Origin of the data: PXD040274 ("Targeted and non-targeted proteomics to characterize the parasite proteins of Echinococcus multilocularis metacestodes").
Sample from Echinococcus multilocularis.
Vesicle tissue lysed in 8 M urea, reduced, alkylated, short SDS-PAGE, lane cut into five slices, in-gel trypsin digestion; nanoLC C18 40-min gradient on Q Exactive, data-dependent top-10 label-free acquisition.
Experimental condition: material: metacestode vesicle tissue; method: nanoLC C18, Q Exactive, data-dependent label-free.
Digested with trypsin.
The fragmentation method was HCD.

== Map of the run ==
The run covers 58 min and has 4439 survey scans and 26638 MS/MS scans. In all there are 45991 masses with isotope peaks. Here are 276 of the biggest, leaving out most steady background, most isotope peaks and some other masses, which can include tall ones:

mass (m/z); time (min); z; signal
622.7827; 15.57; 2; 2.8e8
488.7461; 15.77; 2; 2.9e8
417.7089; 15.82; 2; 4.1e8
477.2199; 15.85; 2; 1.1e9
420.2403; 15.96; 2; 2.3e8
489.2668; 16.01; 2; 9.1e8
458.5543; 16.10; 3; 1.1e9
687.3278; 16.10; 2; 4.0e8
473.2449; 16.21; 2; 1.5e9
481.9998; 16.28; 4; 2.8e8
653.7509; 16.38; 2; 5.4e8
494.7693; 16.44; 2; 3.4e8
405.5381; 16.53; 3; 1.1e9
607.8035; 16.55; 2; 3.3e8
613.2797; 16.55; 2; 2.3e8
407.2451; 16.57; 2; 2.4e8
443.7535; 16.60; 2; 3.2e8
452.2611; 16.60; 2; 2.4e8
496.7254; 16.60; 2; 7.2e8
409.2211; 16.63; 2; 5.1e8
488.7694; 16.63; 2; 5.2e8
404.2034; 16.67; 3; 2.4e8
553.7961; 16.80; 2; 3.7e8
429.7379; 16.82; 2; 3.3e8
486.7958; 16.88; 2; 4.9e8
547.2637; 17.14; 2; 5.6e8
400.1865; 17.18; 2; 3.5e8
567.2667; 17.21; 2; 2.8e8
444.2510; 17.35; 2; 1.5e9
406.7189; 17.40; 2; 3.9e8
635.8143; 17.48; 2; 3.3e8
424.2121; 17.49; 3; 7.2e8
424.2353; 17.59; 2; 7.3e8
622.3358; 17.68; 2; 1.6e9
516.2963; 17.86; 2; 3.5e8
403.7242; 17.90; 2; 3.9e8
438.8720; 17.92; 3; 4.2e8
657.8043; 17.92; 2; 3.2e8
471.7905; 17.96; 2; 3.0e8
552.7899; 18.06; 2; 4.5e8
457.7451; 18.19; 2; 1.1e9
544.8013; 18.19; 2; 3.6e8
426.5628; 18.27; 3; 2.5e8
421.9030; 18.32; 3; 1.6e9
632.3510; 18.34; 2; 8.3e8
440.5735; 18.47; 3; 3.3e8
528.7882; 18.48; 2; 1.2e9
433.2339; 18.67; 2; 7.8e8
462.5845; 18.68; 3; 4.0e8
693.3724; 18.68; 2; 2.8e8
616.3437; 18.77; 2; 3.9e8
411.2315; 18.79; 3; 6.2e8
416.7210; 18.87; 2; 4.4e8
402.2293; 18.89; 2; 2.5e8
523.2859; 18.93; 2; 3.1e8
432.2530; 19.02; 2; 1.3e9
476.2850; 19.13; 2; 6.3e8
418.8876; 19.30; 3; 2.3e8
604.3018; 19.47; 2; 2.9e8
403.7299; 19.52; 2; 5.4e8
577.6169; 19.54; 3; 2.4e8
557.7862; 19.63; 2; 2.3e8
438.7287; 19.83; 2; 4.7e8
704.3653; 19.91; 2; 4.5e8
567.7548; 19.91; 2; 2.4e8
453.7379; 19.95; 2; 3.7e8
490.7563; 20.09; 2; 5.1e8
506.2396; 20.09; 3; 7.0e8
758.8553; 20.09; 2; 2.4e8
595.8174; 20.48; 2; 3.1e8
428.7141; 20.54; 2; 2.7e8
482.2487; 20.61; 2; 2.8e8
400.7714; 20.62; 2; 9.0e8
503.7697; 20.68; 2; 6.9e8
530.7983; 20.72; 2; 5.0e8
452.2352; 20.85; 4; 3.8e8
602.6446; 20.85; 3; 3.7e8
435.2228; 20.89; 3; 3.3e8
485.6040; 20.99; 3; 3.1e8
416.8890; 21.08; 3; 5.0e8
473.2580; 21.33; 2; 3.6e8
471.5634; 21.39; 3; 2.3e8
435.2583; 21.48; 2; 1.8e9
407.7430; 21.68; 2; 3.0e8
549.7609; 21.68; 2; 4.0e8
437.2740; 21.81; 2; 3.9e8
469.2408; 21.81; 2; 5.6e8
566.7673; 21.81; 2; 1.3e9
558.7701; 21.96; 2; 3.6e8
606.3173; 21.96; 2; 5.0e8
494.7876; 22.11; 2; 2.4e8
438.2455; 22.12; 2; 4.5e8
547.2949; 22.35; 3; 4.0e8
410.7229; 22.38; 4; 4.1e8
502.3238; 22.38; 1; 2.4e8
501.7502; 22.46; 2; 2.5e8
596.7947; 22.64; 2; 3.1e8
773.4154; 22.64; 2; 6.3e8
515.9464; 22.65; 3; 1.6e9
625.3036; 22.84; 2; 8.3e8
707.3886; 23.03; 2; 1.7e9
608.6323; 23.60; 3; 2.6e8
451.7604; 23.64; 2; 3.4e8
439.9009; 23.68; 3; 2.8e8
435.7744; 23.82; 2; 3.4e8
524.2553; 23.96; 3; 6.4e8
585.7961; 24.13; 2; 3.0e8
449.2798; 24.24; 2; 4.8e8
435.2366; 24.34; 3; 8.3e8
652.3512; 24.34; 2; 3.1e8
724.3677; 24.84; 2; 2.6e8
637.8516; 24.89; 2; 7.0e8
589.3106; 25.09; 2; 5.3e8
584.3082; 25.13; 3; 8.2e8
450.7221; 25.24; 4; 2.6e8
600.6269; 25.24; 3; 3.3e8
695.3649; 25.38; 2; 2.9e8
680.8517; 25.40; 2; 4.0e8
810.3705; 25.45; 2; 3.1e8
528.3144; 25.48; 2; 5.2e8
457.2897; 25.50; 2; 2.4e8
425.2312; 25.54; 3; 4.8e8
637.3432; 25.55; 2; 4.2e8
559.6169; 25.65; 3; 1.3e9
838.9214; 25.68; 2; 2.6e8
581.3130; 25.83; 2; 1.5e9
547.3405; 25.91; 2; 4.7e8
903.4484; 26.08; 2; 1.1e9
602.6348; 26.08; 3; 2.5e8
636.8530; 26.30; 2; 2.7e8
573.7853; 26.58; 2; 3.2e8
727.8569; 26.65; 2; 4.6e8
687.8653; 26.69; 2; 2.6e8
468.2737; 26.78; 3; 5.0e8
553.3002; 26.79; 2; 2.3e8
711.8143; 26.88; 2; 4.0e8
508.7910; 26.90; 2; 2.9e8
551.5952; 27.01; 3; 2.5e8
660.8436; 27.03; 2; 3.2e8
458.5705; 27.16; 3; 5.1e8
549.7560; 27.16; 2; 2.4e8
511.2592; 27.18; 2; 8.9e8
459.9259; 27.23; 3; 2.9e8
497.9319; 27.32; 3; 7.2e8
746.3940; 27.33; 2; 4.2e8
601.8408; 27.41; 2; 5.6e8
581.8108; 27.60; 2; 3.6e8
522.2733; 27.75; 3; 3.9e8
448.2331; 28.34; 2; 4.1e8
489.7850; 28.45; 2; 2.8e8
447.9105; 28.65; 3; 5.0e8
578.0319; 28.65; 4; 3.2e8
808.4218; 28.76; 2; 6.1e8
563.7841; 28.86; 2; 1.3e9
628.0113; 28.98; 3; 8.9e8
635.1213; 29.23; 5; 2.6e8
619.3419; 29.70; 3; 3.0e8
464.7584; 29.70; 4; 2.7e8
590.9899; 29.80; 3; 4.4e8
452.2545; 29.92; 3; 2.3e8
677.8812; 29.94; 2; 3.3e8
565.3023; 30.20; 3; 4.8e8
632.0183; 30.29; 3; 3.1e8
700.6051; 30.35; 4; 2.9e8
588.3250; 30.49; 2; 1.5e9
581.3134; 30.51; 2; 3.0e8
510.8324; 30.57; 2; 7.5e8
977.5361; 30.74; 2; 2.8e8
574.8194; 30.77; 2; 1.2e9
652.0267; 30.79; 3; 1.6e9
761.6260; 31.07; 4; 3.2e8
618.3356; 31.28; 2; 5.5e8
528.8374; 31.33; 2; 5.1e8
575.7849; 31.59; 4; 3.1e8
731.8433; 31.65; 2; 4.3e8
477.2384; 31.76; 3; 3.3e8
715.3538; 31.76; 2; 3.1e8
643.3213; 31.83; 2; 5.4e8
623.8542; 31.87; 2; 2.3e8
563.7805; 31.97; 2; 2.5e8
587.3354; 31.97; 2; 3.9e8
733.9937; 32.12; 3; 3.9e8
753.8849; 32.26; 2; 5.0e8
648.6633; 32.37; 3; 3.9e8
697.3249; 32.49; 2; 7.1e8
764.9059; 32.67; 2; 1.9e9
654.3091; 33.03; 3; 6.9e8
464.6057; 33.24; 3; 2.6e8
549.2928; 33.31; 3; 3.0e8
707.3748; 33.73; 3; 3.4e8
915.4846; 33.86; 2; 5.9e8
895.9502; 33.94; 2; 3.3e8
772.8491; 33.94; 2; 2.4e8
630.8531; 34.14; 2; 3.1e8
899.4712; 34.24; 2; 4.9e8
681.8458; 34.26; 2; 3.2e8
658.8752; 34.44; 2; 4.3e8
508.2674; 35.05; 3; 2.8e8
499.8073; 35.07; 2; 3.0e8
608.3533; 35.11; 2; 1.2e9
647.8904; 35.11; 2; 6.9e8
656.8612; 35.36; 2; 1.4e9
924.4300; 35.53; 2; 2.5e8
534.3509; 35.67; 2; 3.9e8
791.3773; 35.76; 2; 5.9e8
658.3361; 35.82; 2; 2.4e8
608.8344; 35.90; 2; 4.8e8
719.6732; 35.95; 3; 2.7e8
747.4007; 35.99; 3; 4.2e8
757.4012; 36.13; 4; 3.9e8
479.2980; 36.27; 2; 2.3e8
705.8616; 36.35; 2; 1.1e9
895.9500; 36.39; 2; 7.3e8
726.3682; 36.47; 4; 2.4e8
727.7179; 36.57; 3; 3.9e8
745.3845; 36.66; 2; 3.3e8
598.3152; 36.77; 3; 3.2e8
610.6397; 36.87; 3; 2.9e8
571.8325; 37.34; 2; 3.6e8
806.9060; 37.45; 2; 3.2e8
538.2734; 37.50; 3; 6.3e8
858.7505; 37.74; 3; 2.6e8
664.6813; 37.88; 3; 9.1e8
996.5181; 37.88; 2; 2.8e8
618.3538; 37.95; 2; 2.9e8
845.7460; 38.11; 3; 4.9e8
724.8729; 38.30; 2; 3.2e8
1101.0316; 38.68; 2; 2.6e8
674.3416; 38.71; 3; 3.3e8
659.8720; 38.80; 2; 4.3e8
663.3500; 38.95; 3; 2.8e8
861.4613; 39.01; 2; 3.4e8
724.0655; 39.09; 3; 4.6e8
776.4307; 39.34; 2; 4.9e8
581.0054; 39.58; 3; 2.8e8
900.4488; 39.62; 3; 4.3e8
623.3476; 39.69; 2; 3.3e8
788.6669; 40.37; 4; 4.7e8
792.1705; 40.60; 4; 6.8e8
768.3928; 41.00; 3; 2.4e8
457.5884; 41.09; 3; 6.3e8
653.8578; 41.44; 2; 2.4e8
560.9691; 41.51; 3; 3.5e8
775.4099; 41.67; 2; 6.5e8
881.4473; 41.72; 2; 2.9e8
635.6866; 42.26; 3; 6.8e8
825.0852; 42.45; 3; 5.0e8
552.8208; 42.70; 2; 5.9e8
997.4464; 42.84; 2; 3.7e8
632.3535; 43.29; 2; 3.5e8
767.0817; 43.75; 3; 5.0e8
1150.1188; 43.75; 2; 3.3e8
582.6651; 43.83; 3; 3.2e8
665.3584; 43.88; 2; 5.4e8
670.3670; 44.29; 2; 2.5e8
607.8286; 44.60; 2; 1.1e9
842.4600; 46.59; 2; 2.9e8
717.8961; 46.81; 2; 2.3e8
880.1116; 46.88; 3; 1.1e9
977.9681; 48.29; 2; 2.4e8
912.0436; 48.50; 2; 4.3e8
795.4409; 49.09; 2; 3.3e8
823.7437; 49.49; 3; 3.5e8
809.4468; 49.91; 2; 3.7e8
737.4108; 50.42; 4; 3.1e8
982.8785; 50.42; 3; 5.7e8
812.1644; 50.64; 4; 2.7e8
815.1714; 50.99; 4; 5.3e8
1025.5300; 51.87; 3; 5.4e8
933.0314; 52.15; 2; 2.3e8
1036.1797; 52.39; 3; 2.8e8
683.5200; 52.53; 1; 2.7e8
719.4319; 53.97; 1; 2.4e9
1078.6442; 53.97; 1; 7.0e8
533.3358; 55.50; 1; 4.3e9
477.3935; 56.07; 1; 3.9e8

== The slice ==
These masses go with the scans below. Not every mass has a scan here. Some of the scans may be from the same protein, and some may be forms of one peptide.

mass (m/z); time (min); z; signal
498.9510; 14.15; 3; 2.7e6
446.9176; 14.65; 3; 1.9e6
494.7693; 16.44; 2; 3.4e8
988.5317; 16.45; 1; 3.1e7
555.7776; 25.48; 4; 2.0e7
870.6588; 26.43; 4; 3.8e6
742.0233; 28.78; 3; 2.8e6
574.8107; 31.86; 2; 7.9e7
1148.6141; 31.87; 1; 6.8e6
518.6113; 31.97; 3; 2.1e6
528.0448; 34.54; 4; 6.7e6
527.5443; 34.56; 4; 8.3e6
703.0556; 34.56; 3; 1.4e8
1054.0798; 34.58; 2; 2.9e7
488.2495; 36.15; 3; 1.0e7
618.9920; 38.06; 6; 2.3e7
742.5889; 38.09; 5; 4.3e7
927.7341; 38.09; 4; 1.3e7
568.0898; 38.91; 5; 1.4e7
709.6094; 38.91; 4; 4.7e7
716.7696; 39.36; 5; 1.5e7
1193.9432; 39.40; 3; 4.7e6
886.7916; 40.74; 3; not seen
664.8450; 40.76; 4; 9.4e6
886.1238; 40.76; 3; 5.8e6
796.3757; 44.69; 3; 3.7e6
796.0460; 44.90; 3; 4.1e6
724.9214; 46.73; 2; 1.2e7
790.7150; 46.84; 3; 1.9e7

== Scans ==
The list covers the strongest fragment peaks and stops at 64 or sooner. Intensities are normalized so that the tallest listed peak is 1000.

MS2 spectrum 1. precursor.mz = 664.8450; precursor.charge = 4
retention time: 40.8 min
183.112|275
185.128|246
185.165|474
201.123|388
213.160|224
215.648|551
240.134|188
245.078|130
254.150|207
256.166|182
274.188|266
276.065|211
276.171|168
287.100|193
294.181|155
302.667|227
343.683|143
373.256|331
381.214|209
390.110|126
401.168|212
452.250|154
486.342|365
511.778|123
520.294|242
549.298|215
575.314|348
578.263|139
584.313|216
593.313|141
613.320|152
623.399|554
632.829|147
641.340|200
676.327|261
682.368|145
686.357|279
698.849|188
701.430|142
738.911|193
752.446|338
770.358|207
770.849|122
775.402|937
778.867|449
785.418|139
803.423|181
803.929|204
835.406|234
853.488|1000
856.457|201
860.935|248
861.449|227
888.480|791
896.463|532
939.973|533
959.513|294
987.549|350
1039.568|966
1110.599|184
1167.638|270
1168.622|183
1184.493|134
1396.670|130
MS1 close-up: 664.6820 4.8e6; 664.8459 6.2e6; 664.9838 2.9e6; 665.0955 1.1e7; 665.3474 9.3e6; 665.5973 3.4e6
Rank 1: FKVGDEVIVLC(cam)DNGAWTEHLVVR
Match confidence: 99%
Fragment annotation: 185.165 [int VI-CO], 213.160 [int VI], 245.078 [int DE], 274.188 [y2], 276.065 [int C(cam)D], 276.171 [b2], 287.100 [int DNG], 373.256 [y3], 390.110 [int C(cam)DN], 401.168 [int VGDE], 486.342 [y4], 511.778 [y8-NH3(2+)], 520.294 [y8(2+)], 575.314 [y10-H2O(2+)], 584.313 [y10(2+)], 623.399 [y5], 632.829 [y11-NH3(2+)], 641.340 [y11(2+)], 676.327 [b6], 698.849 [y12(2+)], 752.446 [y6], 770.358 [y13-NH3(2+)], 775.402 [b7], 778.867 [y13(2+)], 835.406 [y14(2+)], 853.488 [y7], 888.480 [b8], 987.549 [b9], 1039.568 [y8], 1110.599 [y9], 1167.638 [y10], 1396.670 [y12]

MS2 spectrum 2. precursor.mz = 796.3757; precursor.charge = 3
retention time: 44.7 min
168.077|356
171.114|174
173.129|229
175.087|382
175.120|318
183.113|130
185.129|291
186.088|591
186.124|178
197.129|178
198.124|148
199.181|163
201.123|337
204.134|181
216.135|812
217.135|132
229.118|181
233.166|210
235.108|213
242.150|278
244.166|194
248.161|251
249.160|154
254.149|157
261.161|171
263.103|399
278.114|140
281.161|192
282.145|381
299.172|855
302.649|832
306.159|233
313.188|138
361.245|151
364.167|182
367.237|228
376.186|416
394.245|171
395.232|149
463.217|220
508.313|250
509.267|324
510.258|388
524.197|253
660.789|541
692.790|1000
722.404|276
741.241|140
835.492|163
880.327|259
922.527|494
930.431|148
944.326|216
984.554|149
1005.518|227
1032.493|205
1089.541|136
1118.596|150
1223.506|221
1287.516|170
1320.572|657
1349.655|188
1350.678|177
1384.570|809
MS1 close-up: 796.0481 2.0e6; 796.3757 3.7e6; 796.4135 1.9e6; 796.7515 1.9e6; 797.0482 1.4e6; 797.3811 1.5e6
Rank 1: QGLLDFLSKPPFVM(ox)GSEC(cam)C(cam)GK selected as M+1
Match confidence: 90%
Fragment annotation: 168.077 [b2-H2O], 186.088 [b2], 186.124 [y2-H2O], 204.134 [y2], 281.161 [b3-H2O], 282.145 [b3-NH3], 299.172 [b3], 313.188 [int SKP], 364.167 [y3], 376.186 [int LDF], 394.245 [b4-H2O], 395.232 [b4-NH3], 463.217 [int DFLS], 509.267 [b5-H2O], 510.258 [b5-NH3], 524.197 [y4], 660.789 [y12-CH4SO(2+)], 692.790 [y12(2+)], 880.327 [y8-CH4SO], 930.431 [y16(2+)], 944.326 [y8], 984.554 [b9-H2O], 1287.516 [y11], 1320.572 [y12-CH4SO], 1384.570 [y12]

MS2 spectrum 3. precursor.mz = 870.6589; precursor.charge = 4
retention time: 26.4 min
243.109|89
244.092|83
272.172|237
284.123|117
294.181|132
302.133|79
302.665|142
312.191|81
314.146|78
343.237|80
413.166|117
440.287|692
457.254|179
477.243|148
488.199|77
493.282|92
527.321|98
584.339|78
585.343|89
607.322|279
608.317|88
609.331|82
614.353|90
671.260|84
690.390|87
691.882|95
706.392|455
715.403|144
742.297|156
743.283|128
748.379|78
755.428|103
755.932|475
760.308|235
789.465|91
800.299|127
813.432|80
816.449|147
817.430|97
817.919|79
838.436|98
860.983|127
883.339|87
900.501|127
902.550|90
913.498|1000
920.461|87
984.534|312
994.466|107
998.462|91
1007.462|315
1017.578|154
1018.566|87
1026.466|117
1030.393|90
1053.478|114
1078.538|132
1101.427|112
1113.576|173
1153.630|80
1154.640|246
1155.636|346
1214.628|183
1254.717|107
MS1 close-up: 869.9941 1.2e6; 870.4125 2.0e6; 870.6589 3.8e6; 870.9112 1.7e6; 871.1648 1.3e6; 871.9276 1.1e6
Rank 1: TAEGEGTNPPVAGANVPEGEGSNETEAPTTSSPPVK selected as M+1
Match confidence: 85%
Fragment annotation: 243.109 [int GAN], 244.092 [int NE], 284.123 [b3-H2O], 294.181 [int PPV], 302.133 [b3], 314.146 [int AGAN], 343.237 [y3], 413.166 [int PEGE], 440.287 [y4], 457.254 [y9(2+)], 488.199 [b5], 527.321 [y5], 614.353 [y6], 715.403 [y7], 742.297 [b8-H2O], 743.283 [b8-NH3], 760.308 [b8], 816.449 [y8], 913.498 [y9], 984.534 [y10], 998.462 [y20-H2O(2+)], 1007.462 [y20(2+)], 1053.478 [b11], 1113.576 [y11], 1214.628 [y12]

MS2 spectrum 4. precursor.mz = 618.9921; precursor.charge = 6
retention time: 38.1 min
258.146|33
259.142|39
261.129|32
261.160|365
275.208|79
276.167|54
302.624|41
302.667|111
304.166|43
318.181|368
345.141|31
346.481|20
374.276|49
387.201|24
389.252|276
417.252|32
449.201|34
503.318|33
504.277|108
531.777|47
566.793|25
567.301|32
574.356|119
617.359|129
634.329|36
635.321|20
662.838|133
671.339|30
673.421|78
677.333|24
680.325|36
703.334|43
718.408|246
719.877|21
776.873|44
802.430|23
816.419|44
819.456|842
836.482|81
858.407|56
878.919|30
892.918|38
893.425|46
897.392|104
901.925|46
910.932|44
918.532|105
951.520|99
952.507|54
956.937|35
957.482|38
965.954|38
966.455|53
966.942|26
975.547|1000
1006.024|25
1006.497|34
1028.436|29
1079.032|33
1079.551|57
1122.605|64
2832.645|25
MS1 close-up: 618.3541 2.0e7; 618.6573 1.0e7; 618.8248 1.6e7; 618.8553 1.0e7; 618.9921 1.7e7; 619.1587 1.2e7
Rank 1: LIGTASTTKHENLHQFYSQLIGSTQDYVAEVKK selected as M+2
Match confidence: 90%
Fragment annotation: 258.146 [int IGS], 275.208 [y2], 345.141 [int TQD], 374.276 [y3], 449.201 [int DYVA], 503.318 [y4], 531.777 [y9-NH3(2+)], 574.356 [y5], 634.329 [y11(2+)], 662.838 [y12(2+)], 673.421 [y6], 816.419 [b15(2+)], 819.456 [y7-NH3], 836.482 [y7], 951.520 [y8], 1006.497 [b18-NH3(2+)], 1079.032 [b19(2+)]

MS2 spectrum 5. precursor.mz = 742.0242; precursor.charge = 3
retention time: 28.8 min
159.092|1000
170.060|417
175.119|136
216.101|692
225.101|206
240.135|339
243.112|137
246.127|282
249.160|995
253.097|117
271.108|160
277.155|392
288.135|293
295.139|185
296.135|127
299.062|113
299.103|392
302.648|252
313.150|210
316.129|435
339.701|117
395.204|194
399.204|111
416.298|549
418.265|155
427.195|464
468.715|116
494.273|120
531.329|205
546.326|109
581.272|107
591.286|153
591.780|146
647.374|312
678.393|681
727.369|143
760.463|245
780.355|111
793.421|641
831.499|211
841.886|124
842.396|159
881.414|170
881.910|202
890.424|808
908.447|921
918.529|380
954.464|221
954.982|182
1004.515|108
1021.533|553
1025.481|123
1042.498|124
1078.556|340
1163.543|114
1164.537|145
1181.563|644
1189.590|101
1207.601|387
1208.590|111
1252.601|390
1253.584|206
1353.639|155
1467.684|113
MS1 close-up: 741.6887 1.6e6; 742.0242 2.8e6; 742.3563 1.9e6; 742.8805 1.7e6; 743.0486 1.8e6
Rank 1: WEKPSQNTAC(cam)LDDFDRIK selected as M+1
Match confidence: 99%
Fragment annotation: 159.092 [imm W], 288.135 [a2], 295.139 [int PSQ-H2O], 313.150 [int PSQ], 316.129 [b2], 339.701 [y5(2+)], 416.298 [y3], 427.195 [b3-NH3], 531.329 [y4], 591.286 [y9(2+)], 678.393 [y5], 793.421 [y6], 841.886 [y14(2+)], 881.414 [y15-H2O(2+)], 881.910 [y15-NH3(2+)], 890.424 [y15(2+)], 908.447 [y7], 954.464 [y16(2+)], 1004.515 [y8-NH3], 1021.533 [y8], 1025.481 [b9-NH3], 1042.498 [b9], 1163.543 [y9-H2O], 1164.537 [y9-NH3], 1181.563 [y9], 1252.601 [y10], 1353.639 [y11], 1467.684 [y12]

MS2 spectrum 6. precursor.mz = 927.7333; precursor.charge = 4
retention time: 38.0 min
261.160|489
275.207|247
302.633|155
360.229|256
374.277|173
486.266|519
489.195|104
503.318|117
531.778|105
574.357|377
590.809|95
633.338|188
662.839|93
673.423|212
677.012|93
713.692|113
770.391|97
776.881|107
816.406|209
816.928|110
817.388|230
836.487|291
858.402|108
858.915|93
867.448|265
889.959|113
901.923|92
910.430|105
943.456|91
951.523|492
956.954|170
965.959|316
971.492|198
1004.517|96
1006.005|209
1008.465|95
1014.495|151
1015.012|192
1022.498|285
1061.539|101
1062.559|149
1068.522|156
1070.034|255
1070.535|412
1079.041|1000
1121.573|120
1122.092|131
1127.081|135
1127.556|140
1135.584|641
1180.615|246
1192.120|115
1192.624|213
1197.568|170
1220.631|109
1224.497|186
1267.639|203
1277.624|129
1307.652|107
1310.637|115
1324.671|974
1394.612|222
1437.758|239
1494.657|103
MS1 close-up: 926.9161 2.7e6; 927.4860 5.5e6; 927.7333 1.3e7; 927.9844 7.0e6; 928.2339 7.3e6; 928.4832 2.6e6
Rank 1: LIGTASTTKHENLHQFYSQLIGSTQDYVAEVKK selected as M+1
Match confidence: 90%
Fragment annotation: 275.207 [y2], 374.277 [y3], 503.318 [y4], 531.778 [y9-NH3(2+)], 574.357 [y5], 590.809 [y10(2+)], 662.839 [y12(2+)], 673.423 [y6], 677.012 [b18(3+)], 836.487 [y7], 889.959 [b16(2+)], 951.523 [y8], 971.492 [b17(2+)], 1006.005 [b18-H2O(2+)], 1015.012 [b18(2+)], 1062.559 [y9-NH3], 1070.034 [b19-H2O(2+)], 1070.535 [b19-NH3(2+)], 1079.041 [b19(2+)], 1127.081 [b20-NH3(2+)], 1135.584 [b20(2+)], 1180.615 [y10], 1192.120 [b21(2+)], 1192.624 [b21(2+) 13C], 1220.631 [b22(2+)], 1267.639 [y11], 1307.652 [y12-NH3], 1324.671 [y12], 1437.758 [y13]

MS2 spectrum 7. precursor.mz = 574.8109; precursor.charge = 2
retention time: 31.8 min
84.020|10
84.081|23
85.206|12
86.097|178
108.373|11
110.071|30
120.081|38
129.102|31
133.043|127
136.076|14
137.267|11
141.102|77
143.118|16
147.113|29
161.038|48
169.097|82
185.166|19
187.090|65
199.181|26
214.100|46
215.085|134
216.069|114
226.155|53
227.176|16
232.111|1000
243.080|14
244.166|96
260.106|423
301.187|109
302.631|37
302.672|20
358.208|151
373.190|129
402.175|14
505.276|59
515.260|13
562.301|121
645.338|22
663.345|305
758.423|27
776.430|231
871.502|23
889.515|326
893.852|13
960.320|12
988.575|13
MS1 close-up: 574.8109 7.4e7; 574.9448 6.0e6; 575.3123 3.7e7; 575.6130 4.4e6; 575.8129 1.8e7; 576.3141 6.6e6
Rank 1: C(cam)VLLTGFGGPK
Match confidence: 99%
Fragment annotation: 84.081 [imm K-NH3], 86.097 [imm L/I], 120.081 [imm F], 129.102 [y1-H2O], 133.043 [a1], 147.113 [y1], 199.181 [int LL-CO], 226.155 [y2-H2O], 227.176 [int LL], 232.111 [a2], 244.166 [y2], 260.106 [b2], 301.187 [y3], 358.208 [y4], 373.190 [b3], 505.276 [y5], 562.301 [y6], 645.338 [y7-H2O], 663.345 [y7], 758.423 [y8-H2O], 776.430 [y8], 871.502 [y9-H2O], 889.515 [y9], 988.575 [y10]

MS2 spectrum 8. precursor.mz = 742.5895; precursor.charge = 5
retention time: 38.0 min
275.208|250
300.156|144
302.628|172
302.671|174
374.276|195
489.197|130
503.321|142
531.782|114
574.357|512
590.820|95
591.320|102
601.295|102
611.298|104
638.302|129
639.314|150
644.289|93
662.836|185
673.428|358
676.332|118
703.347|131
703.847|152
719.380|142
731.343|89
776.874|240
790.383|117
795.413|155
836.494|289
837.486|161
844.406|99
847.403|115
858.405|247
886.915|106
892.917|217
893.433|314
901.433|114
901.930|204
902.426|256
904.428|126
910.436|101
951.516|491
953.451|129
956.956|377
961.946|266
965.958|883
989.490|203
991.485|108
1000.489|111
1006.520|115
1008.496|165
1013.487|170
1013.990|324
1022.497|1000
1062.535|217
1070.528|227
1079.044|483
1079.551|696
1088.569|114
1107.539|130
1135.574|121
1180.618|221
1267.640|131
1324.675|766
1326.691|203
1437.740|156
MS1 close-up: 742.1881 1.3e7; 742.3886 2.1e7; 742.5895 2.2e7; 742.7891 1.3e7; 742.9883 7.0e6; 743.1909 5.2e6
Rank 1: LIGTASTTKHENLHQFYSQLIGSTQDYVAEVKK selected as M+2
Match confidence: 90%
Fragment annotation: 275.208 [y2], 300.156 [int VAE], 374.276 [y3], 503.321 [y4], 531.782 [y9-NH3(2+)], 574.357 [y5], 590.820 [y10(2+)], 591.320 [y10(2+) 13C], 662.836 [y12(2+)], 673.428 [y6], 719.380 [y13(2+)], 836.494 [y7], 951.516 [y8], 1062.535 [y9-NH3], 1070.528 [b19-NH3(2+)], 1079.044 [b19(2+)], 1079.551 [b19(2+) 13C], 1135.574 [b20(2+)], 1180.618 [y10], 1267.640 [y11], 1324.675 [y12], 1437.740 [y13]

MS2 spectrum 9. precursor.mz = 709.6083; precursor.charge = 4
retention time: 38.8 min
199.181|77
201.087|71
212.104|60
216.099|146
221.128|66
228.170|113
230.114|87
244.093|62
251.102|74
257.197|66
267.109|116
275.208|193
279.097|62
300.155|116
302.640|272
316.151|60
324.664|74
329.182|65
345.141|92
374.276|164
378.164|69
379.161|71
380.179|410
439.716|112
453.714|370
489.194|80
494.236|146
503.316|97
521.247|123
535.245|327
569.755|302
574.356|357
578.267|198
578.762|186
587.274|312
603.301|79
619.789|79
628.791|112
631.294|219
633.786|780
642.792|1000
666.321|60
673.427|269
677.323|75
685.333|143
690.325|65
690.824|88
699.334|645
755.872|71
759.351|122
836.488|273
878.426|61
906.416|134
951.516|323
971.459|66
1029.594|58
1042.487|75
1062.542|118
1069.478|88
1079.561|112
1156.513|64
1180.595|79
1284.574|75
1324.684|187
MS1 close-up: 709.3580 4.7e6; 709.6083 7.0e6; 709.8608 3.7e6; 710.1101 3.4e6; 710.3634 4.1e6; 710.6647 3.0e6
Rank 1: HENLHQFYSQLIGSTQDYVAEVKK selected as M+1
Match confidence: 99%
Fragment annotation: 201.087 [int AE], 212.104 [int TQ-H2O], 216.099 [int SQ], 228.170 [int VK], 230.114 [int TQ], 244.093 [int EN], 251.102 [int YS], 257.197 [y2-H2O], 267.109 [b2], 275.208 [y2], 279.097 [int DY], 300.155 [int VAE], 316.151 [b5(2+)], 329.182 [int SQL], 345.141 [int TQD], 374.276 [y3], 378.164 [int DYV], 379.161 [int YSQ], 380.179 [b6(2+)], 453.714 [b7(2+)], 494.236 [b4], 503.316 [y4], 535.245 [b8(2+)], 569.755 [b9-H2O(2+)], 574.356 [y5], 578.762 [b9(2+)], 603.301 [a5], 631.294 [b5], 633.786 [b10-H2O(2+)], 642.792 [b10(2+)], 673.427 [y6], 690.325 [b11-H2O(2+)], 690.824 [b11-NH3(2+)], 699.334 [b11(2+)], 755.872 [b12(2+)], 759.351 [b6], 836.488 [y7], 878.426 [b15(2+)], 906.416 [b7], 951.516 [y8], 1062.542 [y9-NH3], 1069.478 [b8], 1079.561 [y9], 1156.513 [b9], 1284.574 [b10], 1324.684 [y12]

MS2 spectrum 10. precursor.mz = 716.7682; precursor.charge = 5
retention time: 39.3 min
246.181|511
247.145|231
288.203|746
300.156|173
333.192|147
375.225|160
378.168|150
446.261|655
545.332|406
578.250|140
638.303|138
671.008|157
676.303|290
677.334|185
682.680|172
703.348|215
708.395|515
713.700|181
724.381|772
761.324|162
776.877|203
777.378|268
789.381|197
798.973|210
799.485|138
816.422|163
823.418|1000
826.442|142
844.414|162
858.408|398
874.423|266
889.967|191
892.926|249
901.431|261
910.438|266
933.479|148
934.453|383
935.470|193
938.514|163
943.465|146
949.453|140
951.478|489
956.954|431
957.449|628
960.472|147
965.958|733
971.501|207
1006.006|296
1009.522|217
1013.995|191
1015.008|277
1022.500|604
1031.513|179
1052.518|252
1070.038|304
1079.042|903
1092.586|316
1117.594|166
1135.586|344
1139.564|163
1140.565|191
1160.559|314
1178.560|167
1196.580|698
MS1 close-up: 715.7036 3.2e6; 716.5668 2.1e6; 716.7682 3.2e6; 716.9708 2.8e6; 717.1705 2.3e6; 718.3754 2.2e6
Rank 1: LIGTASTTKHENLHQFYSQLIGSTQDYVAEVK selected as M+1
Match confidence: 99%
Fragment annotation: 246.181 [y2], 300.156 [int VAE], 375.225 [y3], 378.168 [int DYV], 446.261 [y4], 545.332 [y5], 708.395 [y6], 816.422 [b15(2+)], 823.418 [y7], 889.967 [b16(2+)], 933.479 [y8-H2O], 934.453 [y8-NH3], 951.478 [y8], 971.501 [b17(2+)], 1006.006 [b18-H2O(2+)], 1015.008 [b18(2+)], 1052.518 [y9], 1070.038 [b19-H2O(2+)], 1079.042 [b19(2+)], 1135.586 [b20(2+)], 1139.564 [y10], 1140.565 [y10 13C], 1178.560 [y11-H2O], 1196.580 [y11]

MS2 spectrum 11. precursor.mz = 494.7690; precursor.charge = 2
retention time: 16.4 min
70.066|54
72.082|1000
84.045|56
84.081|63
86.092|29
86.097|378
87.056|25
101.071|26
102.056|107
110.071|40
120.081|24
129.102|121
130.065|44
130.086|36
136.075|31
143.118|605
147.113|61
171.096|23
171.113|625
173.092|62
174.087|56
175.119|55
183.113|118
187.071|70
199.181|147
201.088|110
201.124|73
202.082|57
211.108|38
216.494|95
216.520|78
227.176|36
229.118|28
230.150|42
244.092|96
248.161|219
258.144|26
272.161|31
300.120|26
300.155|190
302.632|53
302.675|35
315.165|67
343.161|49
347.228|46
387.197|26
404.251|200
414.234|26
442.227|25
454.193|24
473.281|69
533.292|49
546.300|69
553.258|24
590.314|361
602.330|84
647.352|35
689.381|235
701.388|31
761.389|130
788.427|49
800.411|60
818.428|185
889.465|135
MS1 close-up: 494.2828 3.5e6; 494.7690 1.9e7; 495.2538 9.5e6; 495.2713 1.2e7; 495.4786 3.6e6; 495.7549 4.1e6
Rank 1: VAEVGEGVTK
Match confidence: 99%
Fragment annotation: 72.082 [imm V], 84.045 [imm E-H2O], 84.081 [imm K-NH3], 102.056 [imm E], 129.102 [y1-H2O], 130.086 [y1-NH3], 143.118 [a2], 147.113 [y1], 171.113 [b2], 173.092 [int AE-CO], 183.113 [int VT-H2O], 187.071 [int GE], 201.088 [int AE], 201.124 [int VT], 211.108 [int EV-H2O], 229.118 [int EV], 230.150 [y2-H2O], 244.092 [int GEG], 248.161 [y2], 258.144 [y5-H2O(2+)], 272.161 [a3], 300.155 [b3], 343.161 [int VGEG], 347.228 [y3], 404.251 [y4], 533.292 [y5], 590.314 [y6], 689.381 [y7], 800.411 [y8-H2O], 818.428 [y8], 889.465 [y9]

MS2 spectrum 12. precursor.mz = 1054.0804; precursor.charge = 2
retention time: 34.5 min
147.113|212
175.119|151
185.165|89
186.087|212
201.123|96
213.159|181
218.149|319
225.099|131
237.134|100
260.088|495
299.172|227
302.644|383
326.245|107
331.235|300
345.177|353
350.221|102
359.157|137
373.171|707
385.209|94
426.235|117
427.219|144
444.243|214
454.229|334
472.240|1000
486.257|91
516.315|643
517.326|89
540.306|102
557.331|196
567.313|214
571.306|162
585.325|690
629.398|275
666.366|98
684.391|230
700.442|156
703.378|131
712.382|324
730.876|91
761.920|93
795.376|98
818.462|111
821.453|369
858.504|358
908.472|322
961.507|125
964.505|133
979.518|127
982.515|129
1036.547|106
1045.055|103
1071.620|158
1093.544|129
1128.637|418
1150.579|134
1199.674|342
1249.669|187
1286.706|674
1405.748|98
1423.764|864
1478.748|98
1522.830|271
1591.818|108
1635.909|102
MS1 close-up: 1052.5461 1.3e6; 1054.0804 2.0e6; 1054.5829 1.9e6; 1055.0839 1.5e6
Rank 1: SGDIVLVHSAGGGVGTAIGQLAK
Match confidence: 99%
Fragment annotation: 147.113 [y1], 185.165 [int IV-CO], 186.087 [int GQ], 201.123 [y2-NH3], 213.159 [int IV], 218.149 [y2], 225.099 [int HS], 237.134 [int VH], 260.088 [b3], 299.172 [int IGQ], 326.245 [int IVL], 331.235 [y3], 345.177 [a4], 350.221 [int LVH], 373.171 [b4], 385.209 [int GDIV], 444.243 [a5], 454.229 [b5-H2O], 472.240 [b5], 516.315 [y5], 557.331 [a6], 567.313 [b6-H2O], 585.325 [b6], 629.398 [y6], 684.391 [b7], 700.442 [y7], 703.378 [y16-H2O(2+)], 712.382 [y16(2+)], 730.876 [b17-H2O(2+)], 761.920 [y17(2+)], 818.462 [y18(2+)], 821.453 [b8], 858.504 [y9], 908.472 [b9], 961.507 [b10-H2O], 979.518 [b10], 1036.547 [b11], 1071.620 [y12], 1128.637 [y13], 1150.579 [b13], 1199.674 [y14], 1249.669 [b14], 1286.706 [y15], 1405.748 [y16-H2O], 1423.764 [y16], 1478.748 [b17], 1522.830 [y17], 1635.909 [y18]

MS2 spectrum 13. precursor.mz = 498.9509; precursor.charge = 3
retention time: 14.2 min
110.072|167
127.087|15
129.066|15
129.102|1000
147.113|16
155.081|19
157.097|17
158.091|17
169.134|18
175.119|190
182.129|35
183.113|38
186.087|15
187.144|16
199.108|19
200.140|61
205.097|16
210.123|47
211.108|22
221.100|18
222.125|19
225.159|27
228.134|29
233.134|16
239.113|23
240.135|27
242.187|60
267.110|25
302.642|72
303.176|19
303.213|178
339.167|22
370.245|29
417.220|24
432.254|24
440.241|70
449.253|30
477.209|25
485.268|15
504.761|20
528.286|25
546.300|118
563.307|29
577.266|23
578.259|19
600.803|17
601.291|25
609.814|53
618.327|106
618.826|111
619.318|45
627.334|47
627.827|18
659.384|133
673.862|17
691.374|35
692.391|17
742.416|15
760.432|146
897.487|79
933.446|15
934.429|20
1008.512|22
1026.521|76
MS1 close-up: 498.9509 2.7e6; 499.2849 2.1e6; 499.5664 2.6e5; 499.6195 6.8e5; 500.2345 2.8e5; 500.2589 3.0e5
Rank 1: LKQVEHTLNEKR
Match confidence: 99%
Fragment annotation: 110.072 [imm H], 158.091 [y1-NH3], 175.119 [y1], 200.140 [int QV-CO], 225.159 [b2-NH3], 228.134 [int QV], 239.113 [int HT], 242.187 [b2], 267.110 [int EH], 303.213 [y2], 370.245 [b3], 432.254 [y3], 440.241 [y7-H2O(2+)], 449.253 [y7(2+)], 504.761 [y8-H2O(2+)], 528.286 [y4-H2O], 546.300 [y4], 563.307 [y9(2+)], 618.327 [y10-H2O(2+)], 618.826 [y10-NH3(2+)], 627.334 [y10(2+)], 659.384 [y5], 691.374 [y11(2+)], 742.416 [y6-H2O], 760.432 [y6], 897.487 [y7], 1008.512 [y8-H2O], 1026.521 [y8]

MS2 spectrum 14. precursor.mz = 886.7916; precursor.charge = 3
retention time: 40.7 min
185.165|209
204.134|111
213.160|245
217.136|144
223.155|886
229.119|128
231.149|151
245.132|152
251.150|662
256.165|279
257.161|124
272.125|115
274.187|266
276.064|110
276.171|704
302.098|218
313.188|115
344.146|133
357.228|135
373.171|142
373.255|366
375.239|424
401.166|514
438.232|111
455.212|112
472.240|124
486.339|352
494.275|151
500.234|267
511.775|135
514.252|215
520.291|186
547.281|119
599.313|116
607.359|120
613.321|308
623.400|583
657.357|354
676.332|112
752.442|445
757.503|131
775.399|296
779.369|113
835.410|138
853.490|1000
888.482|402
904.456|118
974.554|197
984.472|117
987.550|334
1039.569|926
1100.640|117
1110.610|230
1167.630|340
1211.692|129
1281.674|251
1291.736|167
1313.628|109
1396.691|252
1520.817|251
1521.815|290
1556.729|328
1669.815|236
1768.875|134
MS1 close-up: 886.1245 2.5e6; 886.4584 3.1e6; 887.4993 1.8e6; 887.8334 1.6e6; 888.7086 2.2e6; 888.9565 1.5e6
Rank 1: FKVGDEVIVLC(cam)DNGAWTEHLVVR selected as M+2
Match confidence: 99%
Fragment annotation: 185.165 [int VI-CO], 213.160 [int VI], 223.155 [int HL-CO], 229.119 [int EV], 251.150 [int HL], 257.161 [y2-NH3], 272.125 [int VGD], 274.187 [y2], 276.064 [int C(cam)D], 276.171 [b2], 302.098 [int GDE], 344.146 [int DEV], 357.228 [b3-H2O], 373.255 [y3], 375.239 [b3], 401.166 [int VGDE], 486.339 [y4], 494.275 [b9(2+)], 511.775 [y8-NH3(2+)], 520.291 [y8(2+)], 547.281 [b5], 623.400 [y5], 676.332 [b6], 752.442 [y6], 775.399 [b7], 835.410 [y14(2+)], 853.490 [y7], 888.482 [b8], 987.550 [b9], 1039.569 [y8], 1100.640 [b10], 1110.610 [y9], 1167.630 [y10], 1281.674 [y11], 1396.691 [y12], 1556.729 [y13], 1669.815 [y14], 1768.875 [y15]

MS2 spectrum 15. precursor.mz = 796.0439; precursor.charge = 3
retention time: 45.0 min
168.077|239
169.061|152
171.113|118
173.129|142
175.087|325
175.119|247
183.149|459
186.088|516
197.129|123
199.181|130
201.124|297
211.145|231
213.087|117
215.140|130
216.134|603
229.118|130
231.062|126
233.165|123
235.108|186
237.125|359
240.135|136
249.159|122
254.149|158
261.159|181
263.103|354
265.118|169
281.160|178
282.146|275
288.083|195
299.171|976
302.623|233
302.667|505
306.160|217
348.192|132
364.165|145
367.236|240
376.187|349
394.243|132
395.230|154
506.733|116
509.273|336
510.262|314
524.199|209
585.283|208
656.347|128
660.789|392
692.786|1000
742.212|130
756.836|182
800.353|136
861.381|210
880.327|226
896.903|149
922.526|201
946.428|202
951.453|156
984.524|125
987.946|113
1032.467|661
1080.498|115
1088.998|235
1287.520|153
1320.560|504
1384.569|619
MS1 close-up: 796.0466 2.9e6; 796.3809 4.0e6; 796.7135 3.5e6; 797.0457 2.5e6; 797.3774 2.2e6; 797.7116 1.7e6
Rank 1: QGLLDFLSKPPFVM(ox)GSEC(cam)C(cam)GK
Match confidence: 90%
Fragment annotation: 168.077 [b2-H2O], 169.061 [b2-NH3], 186.088 [b2], 281.160 [b3-H2O], 282.146 [b3-NH3], 299.171 [b3], 348.192 [int FLS], 364.165 [y3], 376.187 [int LDF], 394.243 [b4-H2O], 395.230 [b4-NH3], 509.273 [b5-H2O], 510.262 [b5-NH3], 524.199 [y4], 656.347 [b6-H2O], 660.789 [y12-CH4SO(2+)], 692.786 [y12(2+)], 756.836 [y13(2+)], 800.353 [y14(2+)], 880.327 [y8-CH4SO], 987.946 [y17(2+)], 1287.520 [y11], 1384.569 [y12]

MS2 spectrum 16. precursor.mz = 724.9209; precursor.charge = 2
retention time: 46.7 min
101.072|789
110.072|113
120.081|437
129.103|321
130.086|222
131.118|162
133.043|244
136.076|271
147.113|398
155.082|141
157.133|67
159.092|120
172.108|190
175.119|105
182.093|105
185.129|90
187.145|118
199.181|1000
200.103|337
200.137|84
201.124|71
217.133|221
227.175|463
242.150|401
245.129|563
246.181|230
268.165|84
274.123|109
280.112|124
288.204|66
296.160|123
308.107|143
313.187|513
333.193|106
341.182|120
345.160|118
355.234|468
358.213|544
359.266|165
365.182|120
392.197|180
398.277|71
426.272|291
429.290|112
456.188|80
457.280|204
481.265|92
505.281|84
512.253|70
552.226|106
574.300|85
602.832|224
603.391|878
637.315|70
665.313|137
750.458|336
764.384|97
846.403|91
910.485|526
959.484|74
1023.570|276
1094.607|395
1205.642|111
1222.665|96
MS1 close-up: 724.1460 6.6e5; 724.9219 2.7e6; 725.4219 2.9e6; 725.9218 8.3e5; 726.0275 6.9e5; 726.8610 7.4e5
Rank 1: ILQAIC(cam)FPFLVK
Match confidence: 99%
Fragment annotation: 101.072 [imm Q], 120.081 [imm F], 129.103 [y1-H2O], 130.086 [y1-NH3], 133.043 [imm C(cam)], 147.113 [y1], 157.133 [int AI-CO], 172.108 [int QA-CO], 185.129 [int AI], 199.181 [a2], 200.103 [int QA], 217.133 [int FP-CO], 227.175 [b2], 242.150 [int LQ], 245.129 [int FP], 246.181 [y2], 274.123 [int IC(cam)], 280.112 [int C(cam)F-CO], 308.107 [int C(cam)F], 313.187 [int LQA], 345.160 [int AIC(cam)], 355.234 [b3], 358.213 [int PFL], 359.266 [y3], 392.197 [int FPF], 398.277 [a4], 426.272 [b4], 457.280 [int PFLV], 505.281 [int FPFL], 552.226 [int C(cam)FPF], 603.391 [y5], 750.458 [y6], 910.485 [y7], 1023.570 [y8], 1094.607 [y9], 1205.642 [y10-NH3], 1222.665 [y10]

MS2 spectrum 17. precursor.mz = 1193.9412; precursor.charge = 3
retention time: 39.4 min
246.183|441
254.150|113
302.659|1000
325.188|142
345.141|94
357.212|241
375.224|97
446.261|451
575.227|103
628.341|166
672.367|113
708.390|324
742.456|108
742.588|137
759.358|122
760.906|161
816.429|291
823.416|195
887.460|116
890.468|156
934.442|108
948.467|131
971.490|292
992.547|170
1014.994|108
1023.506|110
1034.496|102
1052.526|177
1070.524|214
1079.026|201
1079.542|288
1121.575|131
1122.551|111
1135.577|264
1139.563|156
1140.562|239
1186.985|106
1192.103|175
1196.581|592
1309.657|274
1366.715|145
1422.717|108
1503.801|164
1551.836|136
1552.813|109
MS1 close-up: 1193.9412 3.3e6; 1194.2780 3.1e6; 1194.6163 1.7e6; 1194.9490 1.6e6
Rank 1: LIGTASTTKHENLHQFYSQLIGSTQDYVAEVK selected as M+1
Match confidence: 90%
Fragment annotation: 246.183 [y2], 345.141 [int TQD], 357.212 [y3-H2O], 375.224 [y3], 446.261 [y4], 708.390 [y6], 816.429 [b15(2+)], 823.416 [y7], 934.442 [y8-NH3], 971.490 [b17(2+)], 992.547 [b10-H2O], 1014.994 [b18(2+)], 1034.496 [y9-H2O], 1052.526 [y9], 1070.524 [b19-NH3(2+)], 1079.026 [b19(2+)], 1121.575 [b11-H2O], 1122.551 [y10-NH3], 1135.577 [b20(2+)], 1139.563 [y10], 1140.562 [y10 13C], 1192.103 [b21(2+)], 1196.581 [y11], 1309.657 [y12], 1366.715 [b13], 1503.801 [b14]

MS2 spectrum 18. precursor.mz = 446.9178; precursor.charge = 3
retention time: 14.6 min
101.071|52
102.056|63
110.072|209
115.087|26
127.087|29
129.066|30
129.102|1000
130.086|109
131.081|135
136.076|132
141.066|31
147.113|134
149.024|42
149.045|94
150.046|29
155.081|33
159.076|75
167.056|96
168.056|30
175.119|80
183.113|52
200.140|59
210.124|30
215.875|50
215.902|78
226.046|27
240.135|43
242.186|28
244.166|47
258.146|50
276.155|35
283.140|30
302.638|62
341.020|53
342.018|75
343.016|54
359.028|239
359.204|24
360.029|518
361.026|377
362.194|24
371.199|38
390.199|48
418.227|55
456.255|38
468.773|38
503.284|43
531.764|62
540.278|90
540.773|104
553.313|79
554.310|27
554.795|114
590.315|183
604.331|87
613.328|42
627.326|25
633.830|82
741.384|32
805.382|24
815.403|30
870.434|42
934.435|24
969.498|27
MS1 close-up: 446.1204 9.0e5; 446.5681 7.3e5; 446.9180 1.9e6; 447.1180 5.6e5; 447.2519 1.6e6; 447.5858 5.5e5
Relative to scan 13, the neutral mass is about 156.10 Da lighter. Recurring here: that scan's b2. Shifted by that mass: that scan's y2 to 147.113 (y1 here), y3 to 276.155 (y2 here), y4 to 390.199 (y3 here), y5 to 503.284 (y4 here), y6 to 604.331 (y5 here).
Rank 1: LKQVEHTLNEK
Match confidence: 99%
Fragment annotation: 101.071 [imm Q], 102.056 [imm E], 110.072 [imm H], 129.102 [y1-H2O], 130.086 [y1-NH3], 147.113 [y1], 242.186 [b2], 258.146 [y2-H2O], 276.155 [y2], 359.204 [b6-H2O(2+)], 362.194 [y6-H2O(2+)], 371.199 [y6(2+)], 390.199 [y3], 503.284 [y4], 540.278 [y9-H2O(2+)], 540.773 [y9-NH3(2+)], 604.331 [y5], 613.328 [y10(2+)], 741.384 [y6], 870.434 [y7], 969.498 [y8]

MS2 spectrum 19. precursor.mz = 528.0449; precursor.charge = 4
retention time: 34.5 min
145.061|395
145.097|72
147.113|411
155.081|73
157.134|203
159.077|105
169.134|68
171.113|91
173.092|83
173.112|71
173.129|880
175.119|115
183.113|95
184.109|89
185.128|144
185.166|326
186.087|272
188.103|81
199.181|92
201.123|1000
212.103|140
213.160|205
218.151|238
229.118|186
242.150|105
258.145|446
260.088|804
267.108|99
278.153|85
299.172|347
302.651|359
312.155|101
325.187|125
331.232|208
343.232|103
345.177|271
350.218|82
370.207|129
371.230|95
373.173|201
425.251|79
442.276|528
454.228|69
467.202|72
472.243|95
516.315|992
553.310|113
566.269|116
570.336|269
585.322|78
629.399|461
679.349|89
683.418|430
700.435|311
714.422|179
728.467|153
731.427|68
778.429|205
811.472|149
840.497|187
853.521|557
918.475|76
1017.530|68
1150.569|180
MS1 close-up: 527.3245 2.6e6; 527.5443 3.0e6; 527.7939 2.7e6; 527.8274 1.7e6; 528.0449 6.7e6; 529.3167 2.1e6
Rank 1: SGDIVLVHSAGGGVGTAIGQLAK selected as M+2
Match confidence: 99%
Fragment annotation: 145.061 [b2], 145.097 [int TA-CO], 147.113 [y1], 155.081 [int TA-H2O], 157.134 [int AI-CO], 159.077 [int SA], 171.113 [int IG], 173.092 [int TA], 185.128 [int AI], 185.166 [int IV-CO], 186.087 [int GQ], 201.123 [y2-NH3], 213.160 [int IV], 218.151 [y2], 229.118 [int DI], 242.150 [int QL], 258.145 [int VGT], 260.088 [b3], 299.172 [int IGQ], 331.232 [y3], 345.177 [a4], 350.218 [int LVH], 370.207 [int AIGQ], 373.173 [b4], 454.228 [b5-H2O], 472.243 [b5], 516.315 [y5], 585.322 [b6], 629.399 [y6], 700.435 [y7], 840.497 [y9-H2O]

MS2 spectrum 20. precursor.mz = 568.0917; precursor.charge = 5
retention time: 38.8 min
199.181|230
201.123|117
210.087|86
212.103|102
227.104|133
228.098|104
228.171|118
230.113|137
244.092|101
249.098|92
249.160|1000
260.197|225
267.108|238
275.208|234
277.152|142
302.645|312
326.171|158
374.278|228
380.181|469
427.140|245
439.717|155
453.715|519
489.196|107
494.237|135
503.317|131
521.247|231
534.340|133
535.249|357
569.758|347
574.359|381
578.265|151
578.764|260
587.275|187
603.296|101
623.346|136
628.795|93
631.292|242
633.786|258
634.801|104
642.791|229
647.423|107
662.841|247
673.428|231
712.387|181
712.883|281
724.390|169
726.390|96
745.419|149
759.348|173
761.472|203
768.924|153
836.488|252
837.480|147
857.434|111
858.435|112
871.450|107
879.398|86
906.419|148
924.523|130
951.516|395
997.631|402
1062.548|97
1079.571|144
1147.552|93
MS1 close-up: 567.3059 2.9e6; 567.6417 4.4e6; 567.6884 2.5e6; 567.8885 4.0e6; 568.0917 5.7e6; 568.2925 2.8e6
Rank 1: HENLHQFYSQLIGSTQDYVAEVKK selected as M+2
Match confidence: 99%
Fragment annotation: 212.103 [int TQ-H2O], 228.171 [int VK], 230.113 [int TQ], 244.092 [int EN], 249.098 [b2-H2O], 267.108 [b2], 275.208 [y2], 374.278 [y3], 380.181 [b6(2+)], 453.715 [b7(2+)], 494.237 [b4], 503.317 [y4], 535.249 [b8(2+)], 569.758 [b9-H2O(2+)], 574.359 [y5], 578.764 [b9(2+)], 603.296 [a5], 631.292 [b5], 633.786 [b10-H2O(2+)], 642.791 [b10(2+)], 662.841 [y12(2+)], 673.428 [y6], 759.348 [b6], 836.488 [y7], 906.419 [b7], 951.516 [y8], 1062.548 [y9-NH3], 1079.571 [y9]

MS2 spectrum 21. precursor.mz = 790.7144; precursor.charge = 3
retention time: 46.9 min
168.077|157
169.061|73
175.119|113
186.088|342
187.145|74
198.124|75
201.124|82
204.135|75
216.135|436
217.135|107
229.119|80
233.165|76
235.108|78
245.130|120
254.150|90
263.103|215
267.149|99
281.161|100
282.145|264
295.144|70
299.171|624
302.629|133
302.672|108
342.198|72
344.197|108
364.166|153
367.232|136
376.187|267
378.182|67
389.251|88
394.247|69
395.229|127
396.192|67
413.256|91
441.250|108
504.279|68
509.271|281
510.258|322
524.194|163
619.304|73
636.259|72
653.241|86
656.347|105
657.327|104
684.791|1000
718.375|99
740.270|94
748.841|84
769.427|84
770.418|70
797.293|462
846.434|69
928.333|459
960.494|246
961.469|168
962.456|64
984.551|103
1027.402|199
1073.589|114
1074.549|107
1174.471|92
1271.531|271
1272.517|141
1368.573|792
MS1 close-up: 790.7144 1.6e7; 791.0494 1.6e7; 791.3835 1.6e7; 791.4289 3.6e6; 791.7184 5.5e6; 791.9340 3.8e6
Compared with scan 15, the neutral mass is about 15.99 Da lighter. The peaks in common include scan 15's b2, b3, y3 and y4. Shifted by that mass, divided by the ion's charge: scan 15's y11 to 1271.531, y12 to 1368.573, y12(2+) to 684.791, y13(2+) to 748.841.
Rank 1: QGLLDFLSKPPFVMGSEC(cam)C(cam)GK
Match confidence: 99%
Fragment annotation: 168.077 [b2-H2O], 169.061 [b2-NH3], 186.088 [b2], 198.124 [int SK-H2O], 201.124 [int LS], 204.135 [y2], 216.135 [int SK], 217.135 [int PF-CO], 229.119 [int LD], 235.108 [int DF-CO], 245.130 [int PF], 263.103 [int DF], 281.161 [b3-H2O], 282.145 [b3-NH3], 299.171 [b3], 344.197 [int PFV], 364.166 [y3], 376.187 [int LDF], 394.247 [b4-H2O], 395.229 [b4-NH3], 441.250 [int PPFV], 509.271 [b5-H2O], 510.258 [b5-NH3], 524.194 [y4], 636.259 [y11(2+)], 653.241 [y5], 656.347 [b6-H2O], 657.327 [b6-NH3], 684.791 [y12(2+)], 740.270 [y6], 748.841 [y13(2+)], 769.427 [b7-H2O], 770.418 [b7-NH3], 797.293 [y7], 928.333 [y8], 984.551 [b9-H2O], 1027.402 [y9], 1174.471 [y10], 1271.531 [y11], 1368.573 [y12]

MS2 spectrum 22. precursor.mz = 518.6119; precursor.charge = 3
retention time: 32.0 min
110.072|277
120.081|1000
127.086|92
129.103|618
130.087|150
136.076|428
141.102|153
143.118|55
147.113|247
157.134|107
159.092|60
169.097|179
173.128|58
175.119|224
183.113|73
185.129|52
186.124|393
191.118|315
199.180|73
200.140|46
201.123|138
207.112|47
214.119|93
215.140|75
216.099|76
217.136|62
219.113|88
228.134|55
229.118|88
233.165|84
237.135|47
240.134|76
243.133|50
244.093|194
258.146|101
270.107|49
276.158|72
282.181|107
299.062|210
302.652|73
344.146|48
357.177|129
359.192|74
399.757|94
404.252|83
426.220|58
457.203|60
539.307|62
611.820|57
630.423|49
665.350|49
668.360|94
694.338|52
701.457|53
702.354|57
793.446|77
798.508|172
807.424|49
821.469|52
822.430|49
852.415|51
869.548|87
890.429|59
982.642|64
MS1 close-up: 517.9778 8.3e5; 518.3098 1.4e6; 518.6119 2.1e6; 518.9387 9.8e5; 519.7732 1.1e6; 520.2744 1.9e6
Rank 1: AFLDDAKKEFLEK
Match confidence: 99%
Fragment annotation: 120.081 [imm F], 129.103 [y1-H2O], 130.087 [y1-NH3], 147.113 [y1], 191.118 [a2], 219.113 [b2], 258.146 [y2-H2O], 276.158 [y2], 344.146 [int LDD], 611.820 [y10(2+)], 665.350 [y5], 668.360 [y11(2+)], 793.446 [y6]
Looks chimeric with: NVNEIIAPALIKEK, charge 3, m/z 517.98; its peaks: 214.119 [b2], 404.252 [y3], 457.203 [b4], 630.423 [y5], 701.457 [y6], 798.508 [y7], 869.548 [y8]

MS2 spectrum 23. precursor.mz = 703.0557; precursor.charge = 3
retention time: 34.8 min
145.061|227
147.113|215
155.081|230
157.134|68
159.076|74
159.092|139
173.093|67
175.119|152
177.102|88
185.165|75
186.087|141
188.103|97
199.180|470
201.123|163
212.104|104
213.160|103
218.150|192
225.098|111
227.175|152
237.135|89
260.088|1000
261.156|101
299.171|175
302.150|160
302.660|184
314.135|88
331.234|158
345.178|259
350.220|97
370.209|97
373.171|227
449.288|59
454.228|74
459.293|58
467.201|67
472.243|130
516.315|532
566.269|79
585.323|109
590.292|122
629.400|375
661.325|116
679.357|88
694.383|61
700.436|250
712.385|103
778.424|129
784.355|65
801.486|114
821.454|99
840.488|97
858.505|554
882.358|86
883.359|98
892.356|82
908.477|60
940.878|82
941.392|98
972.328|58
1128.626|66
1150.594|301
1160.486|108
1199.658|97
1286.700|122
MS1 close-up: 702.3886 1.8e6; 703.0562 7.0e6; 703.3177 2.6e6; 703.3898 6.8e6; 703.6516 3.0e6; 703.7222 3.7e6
Same neutral mass as scan 12, at another charge and at about the same time. The peaks in common include scan 12's y5, y6, y7, y9, y13, y14, y15 and y16(2+).
Rank 1: SGDIVLVHSAGGGVGTAIGQLAK
Match confidence: 99%
Fragment annotation: 145.061 [b2], 147.113 [y1], 155.081 [int TA-H2O], 159.076 [int SA], 173.093 [int TA], 185.165 [int IV-CO], 186.087 [int GQ], 201.123 [y2-NH3], 213.160 [int IV], 218.150 [y2], 225.098 [int HS], 237.135 [int VH], 260.088 [b3], 299.171 [int IGQ], 331.234 [y3], 345.178 [a4], 350.220 [int LVH], 370.209 [int AIGQ], 373.171 [b4], 449.288 [int VLVH], 454.228 [b5-H2O], 459.293 [y4], 472.243 [b5], 516.315 [y5], 585.323 [b6], 629.400 [y6], 700.436 [y7], 712.385 [y16(2+)], 801.486 [y8], 821.454 [b8], 840.488 [y9-H2O], 858.505 [y9], 908.477 [b9], 1128.626 [y13], 1150.594 [b13], 1199.658 [y14], 1286.700 [y15]

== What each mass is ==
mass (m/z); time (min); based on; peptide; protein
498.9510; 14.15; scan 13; LKQVEHTLNEKR; cAMP-dependent protein kinase (A0A068Y3S7)
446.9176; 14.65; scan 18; LKQVEHTLNEK; cAMP-dependent protein kinase (A0A068Y3S7)
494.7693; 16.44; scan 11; VAEVGEGVTK; Synaptic vesicle membrane protein VAT 1 (A0A068YH49)
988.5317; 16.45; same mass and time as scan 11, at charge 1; VAEVGEGVTK; Synaptic vesicle membrane protein VAT 1 (A0A068YH49)
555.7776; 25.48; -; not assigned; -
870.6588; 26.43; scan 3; TAEGEGTNPPVAGANVPEGEGSNETEAPTTSSPPVK selected as M+1; Synaptic vesicle membrane protein VAT 1 (A0A068YH49)
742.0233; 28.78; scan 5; WEKPSQNTAC(cam)LDDFDRIK selected as M+1; cAMP-dependent protein kinase (A0A068Y3S7)
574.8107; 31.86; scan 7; C(cam)VLLTGFGGPK; Synaptic vesicle membrane protein VAT 1 (A0A068YH49)
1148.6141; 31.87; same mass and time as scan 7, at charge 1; C(cam)VLLTGFGGPK; Synaptic vesicle membrane protein VAT 1 (A0A068YH49)
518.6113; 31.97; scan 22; AFLDDAKKEFLEK; cAMP-dependent protein kinase (A0A068Y3S7)
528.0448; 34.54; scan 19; SGDIVLVHSAGGGVGTAIGQLAK selected as M+2; Synaptic vesicle membrane protein VAT 1 (A0A068YH49)
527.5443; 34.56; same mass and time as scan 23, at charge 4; SGDIVLVHSAGGGVGTAIGQLAK; Synaptic vesicle membrane protein VAT 1 (A0A068YH49)
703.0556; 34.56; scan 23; SGDIVLVHSAGGGVGTAIGQLAK; Synaptic vesicle membrane protein VAT 1 (A0A068YH49)
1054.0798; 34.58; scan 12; SGDIVLVHSAGGGVGTAIGQLAK; Synaptic vesicle membrane protein VAT 1 (A0A068YH49)
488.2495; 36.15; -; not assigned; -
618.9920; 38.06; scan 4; LIGTASTTKHENLHQFYSQLIGSTQDYVAEVKK selected as M+2; Synaptic vesicle membrane protein VAT 1 (A0A068YH49)
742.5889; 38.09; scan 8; LIGTASTTKHENLHQFYSQLIGSTQDYVAEVKK selected as M+2; Synaptic vesicle membrane protein VAT 1 (A0A068YH49)
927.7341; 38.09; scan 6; LIGTASTTKHENLHQFYSQLIGSTQDYVAEVKK selected as M+1; Synaptic vesicle membrane protein VAT 1 (A0A068YH49)
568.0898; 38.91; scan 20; HENLHQFYSQLIGSTQDYVAEVKK selected as M+2; Synaptic vesicle membrane protein VAT 1 (A0A068YH49)
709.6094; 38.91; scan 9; HENLHQFYSQLIGSTQDYVAEVKK selected as M+1; Synaptic vesicle membrane protein VAT 1 (A0A068YH49)
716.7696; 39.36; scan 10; LIGTASTTKHENLHQFYSQLIGSTQDYVAEVK selected as M+1; Synaptic vesicle membrane protein VAT 1 (A0A068YH49)
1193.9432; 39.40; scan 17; LIGTASTTKHENLHQFYSQLIGSTQDYVAEVK selected as M+1; Synaptic vesicle membrane protein VAT 1 (A0A068YH49)
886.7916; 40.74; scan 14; FKVGDEVIVLC(cam)DNGAWTEHLVVR selected as M+2; Synaptic vesicle membrane protein VAT 1 (A0A068YH49)
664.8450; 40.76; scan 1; FKVGDEVIVLC(cam)DNGAWTEHLVVR; Synaptic vesicle membrane protein VAT 1 (A0A068YH49)
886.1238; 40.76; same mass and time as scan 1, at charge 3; FKVGDEVIVLC(cam)DNGAWTEHLVVR; Synaptic vesicle membrane protein VAT 1 (A0A068YH49)
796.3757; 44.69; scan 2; QGLLDFLSKPPFVM(ox)GSEC(cam)C(cam)GK selected as M+1; Synaptic vesicle membrane protein VAT 1 (A0A068YH49)
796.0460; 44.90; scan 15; QGLLDFLSKPPFVM(ox)GSEC(cam)C(cam)GK; Synaptic vesicle membrane protein VAT 1 (A0A068YH49)
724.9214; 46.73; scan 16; ILQAIC(cam)FPFLVK; cAMP-dependent protein kinase (A0A068Y3S7)
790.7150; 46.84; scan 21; QGLLDFLSKPPFVMGSEC(cam)C(cam)GK; Synaptic vesicle membrane protein VAT 1 (A0A068YH49)

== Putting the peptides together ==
- Scans 1, 2, 3, 4, 6, 7, 8, 9, 10, 11, 12, 14, 15, 17, 19, 20, 21 and 23: 9 peptides of Synaptic vesicle membrane protein VAT 1 (EmuJ_000935200, A0A068YH49). These scans cover residues 2-37, 41-51, 86-139, 199-221 and 228-260 of its 438 residues.
- Scans 5, 13, 16, 18 and 22: 5 peptides of cAMP-dependent protein kinase (A0A068Y3S7). These scans cover residues 17-47 and 82-105 of its 398 residues.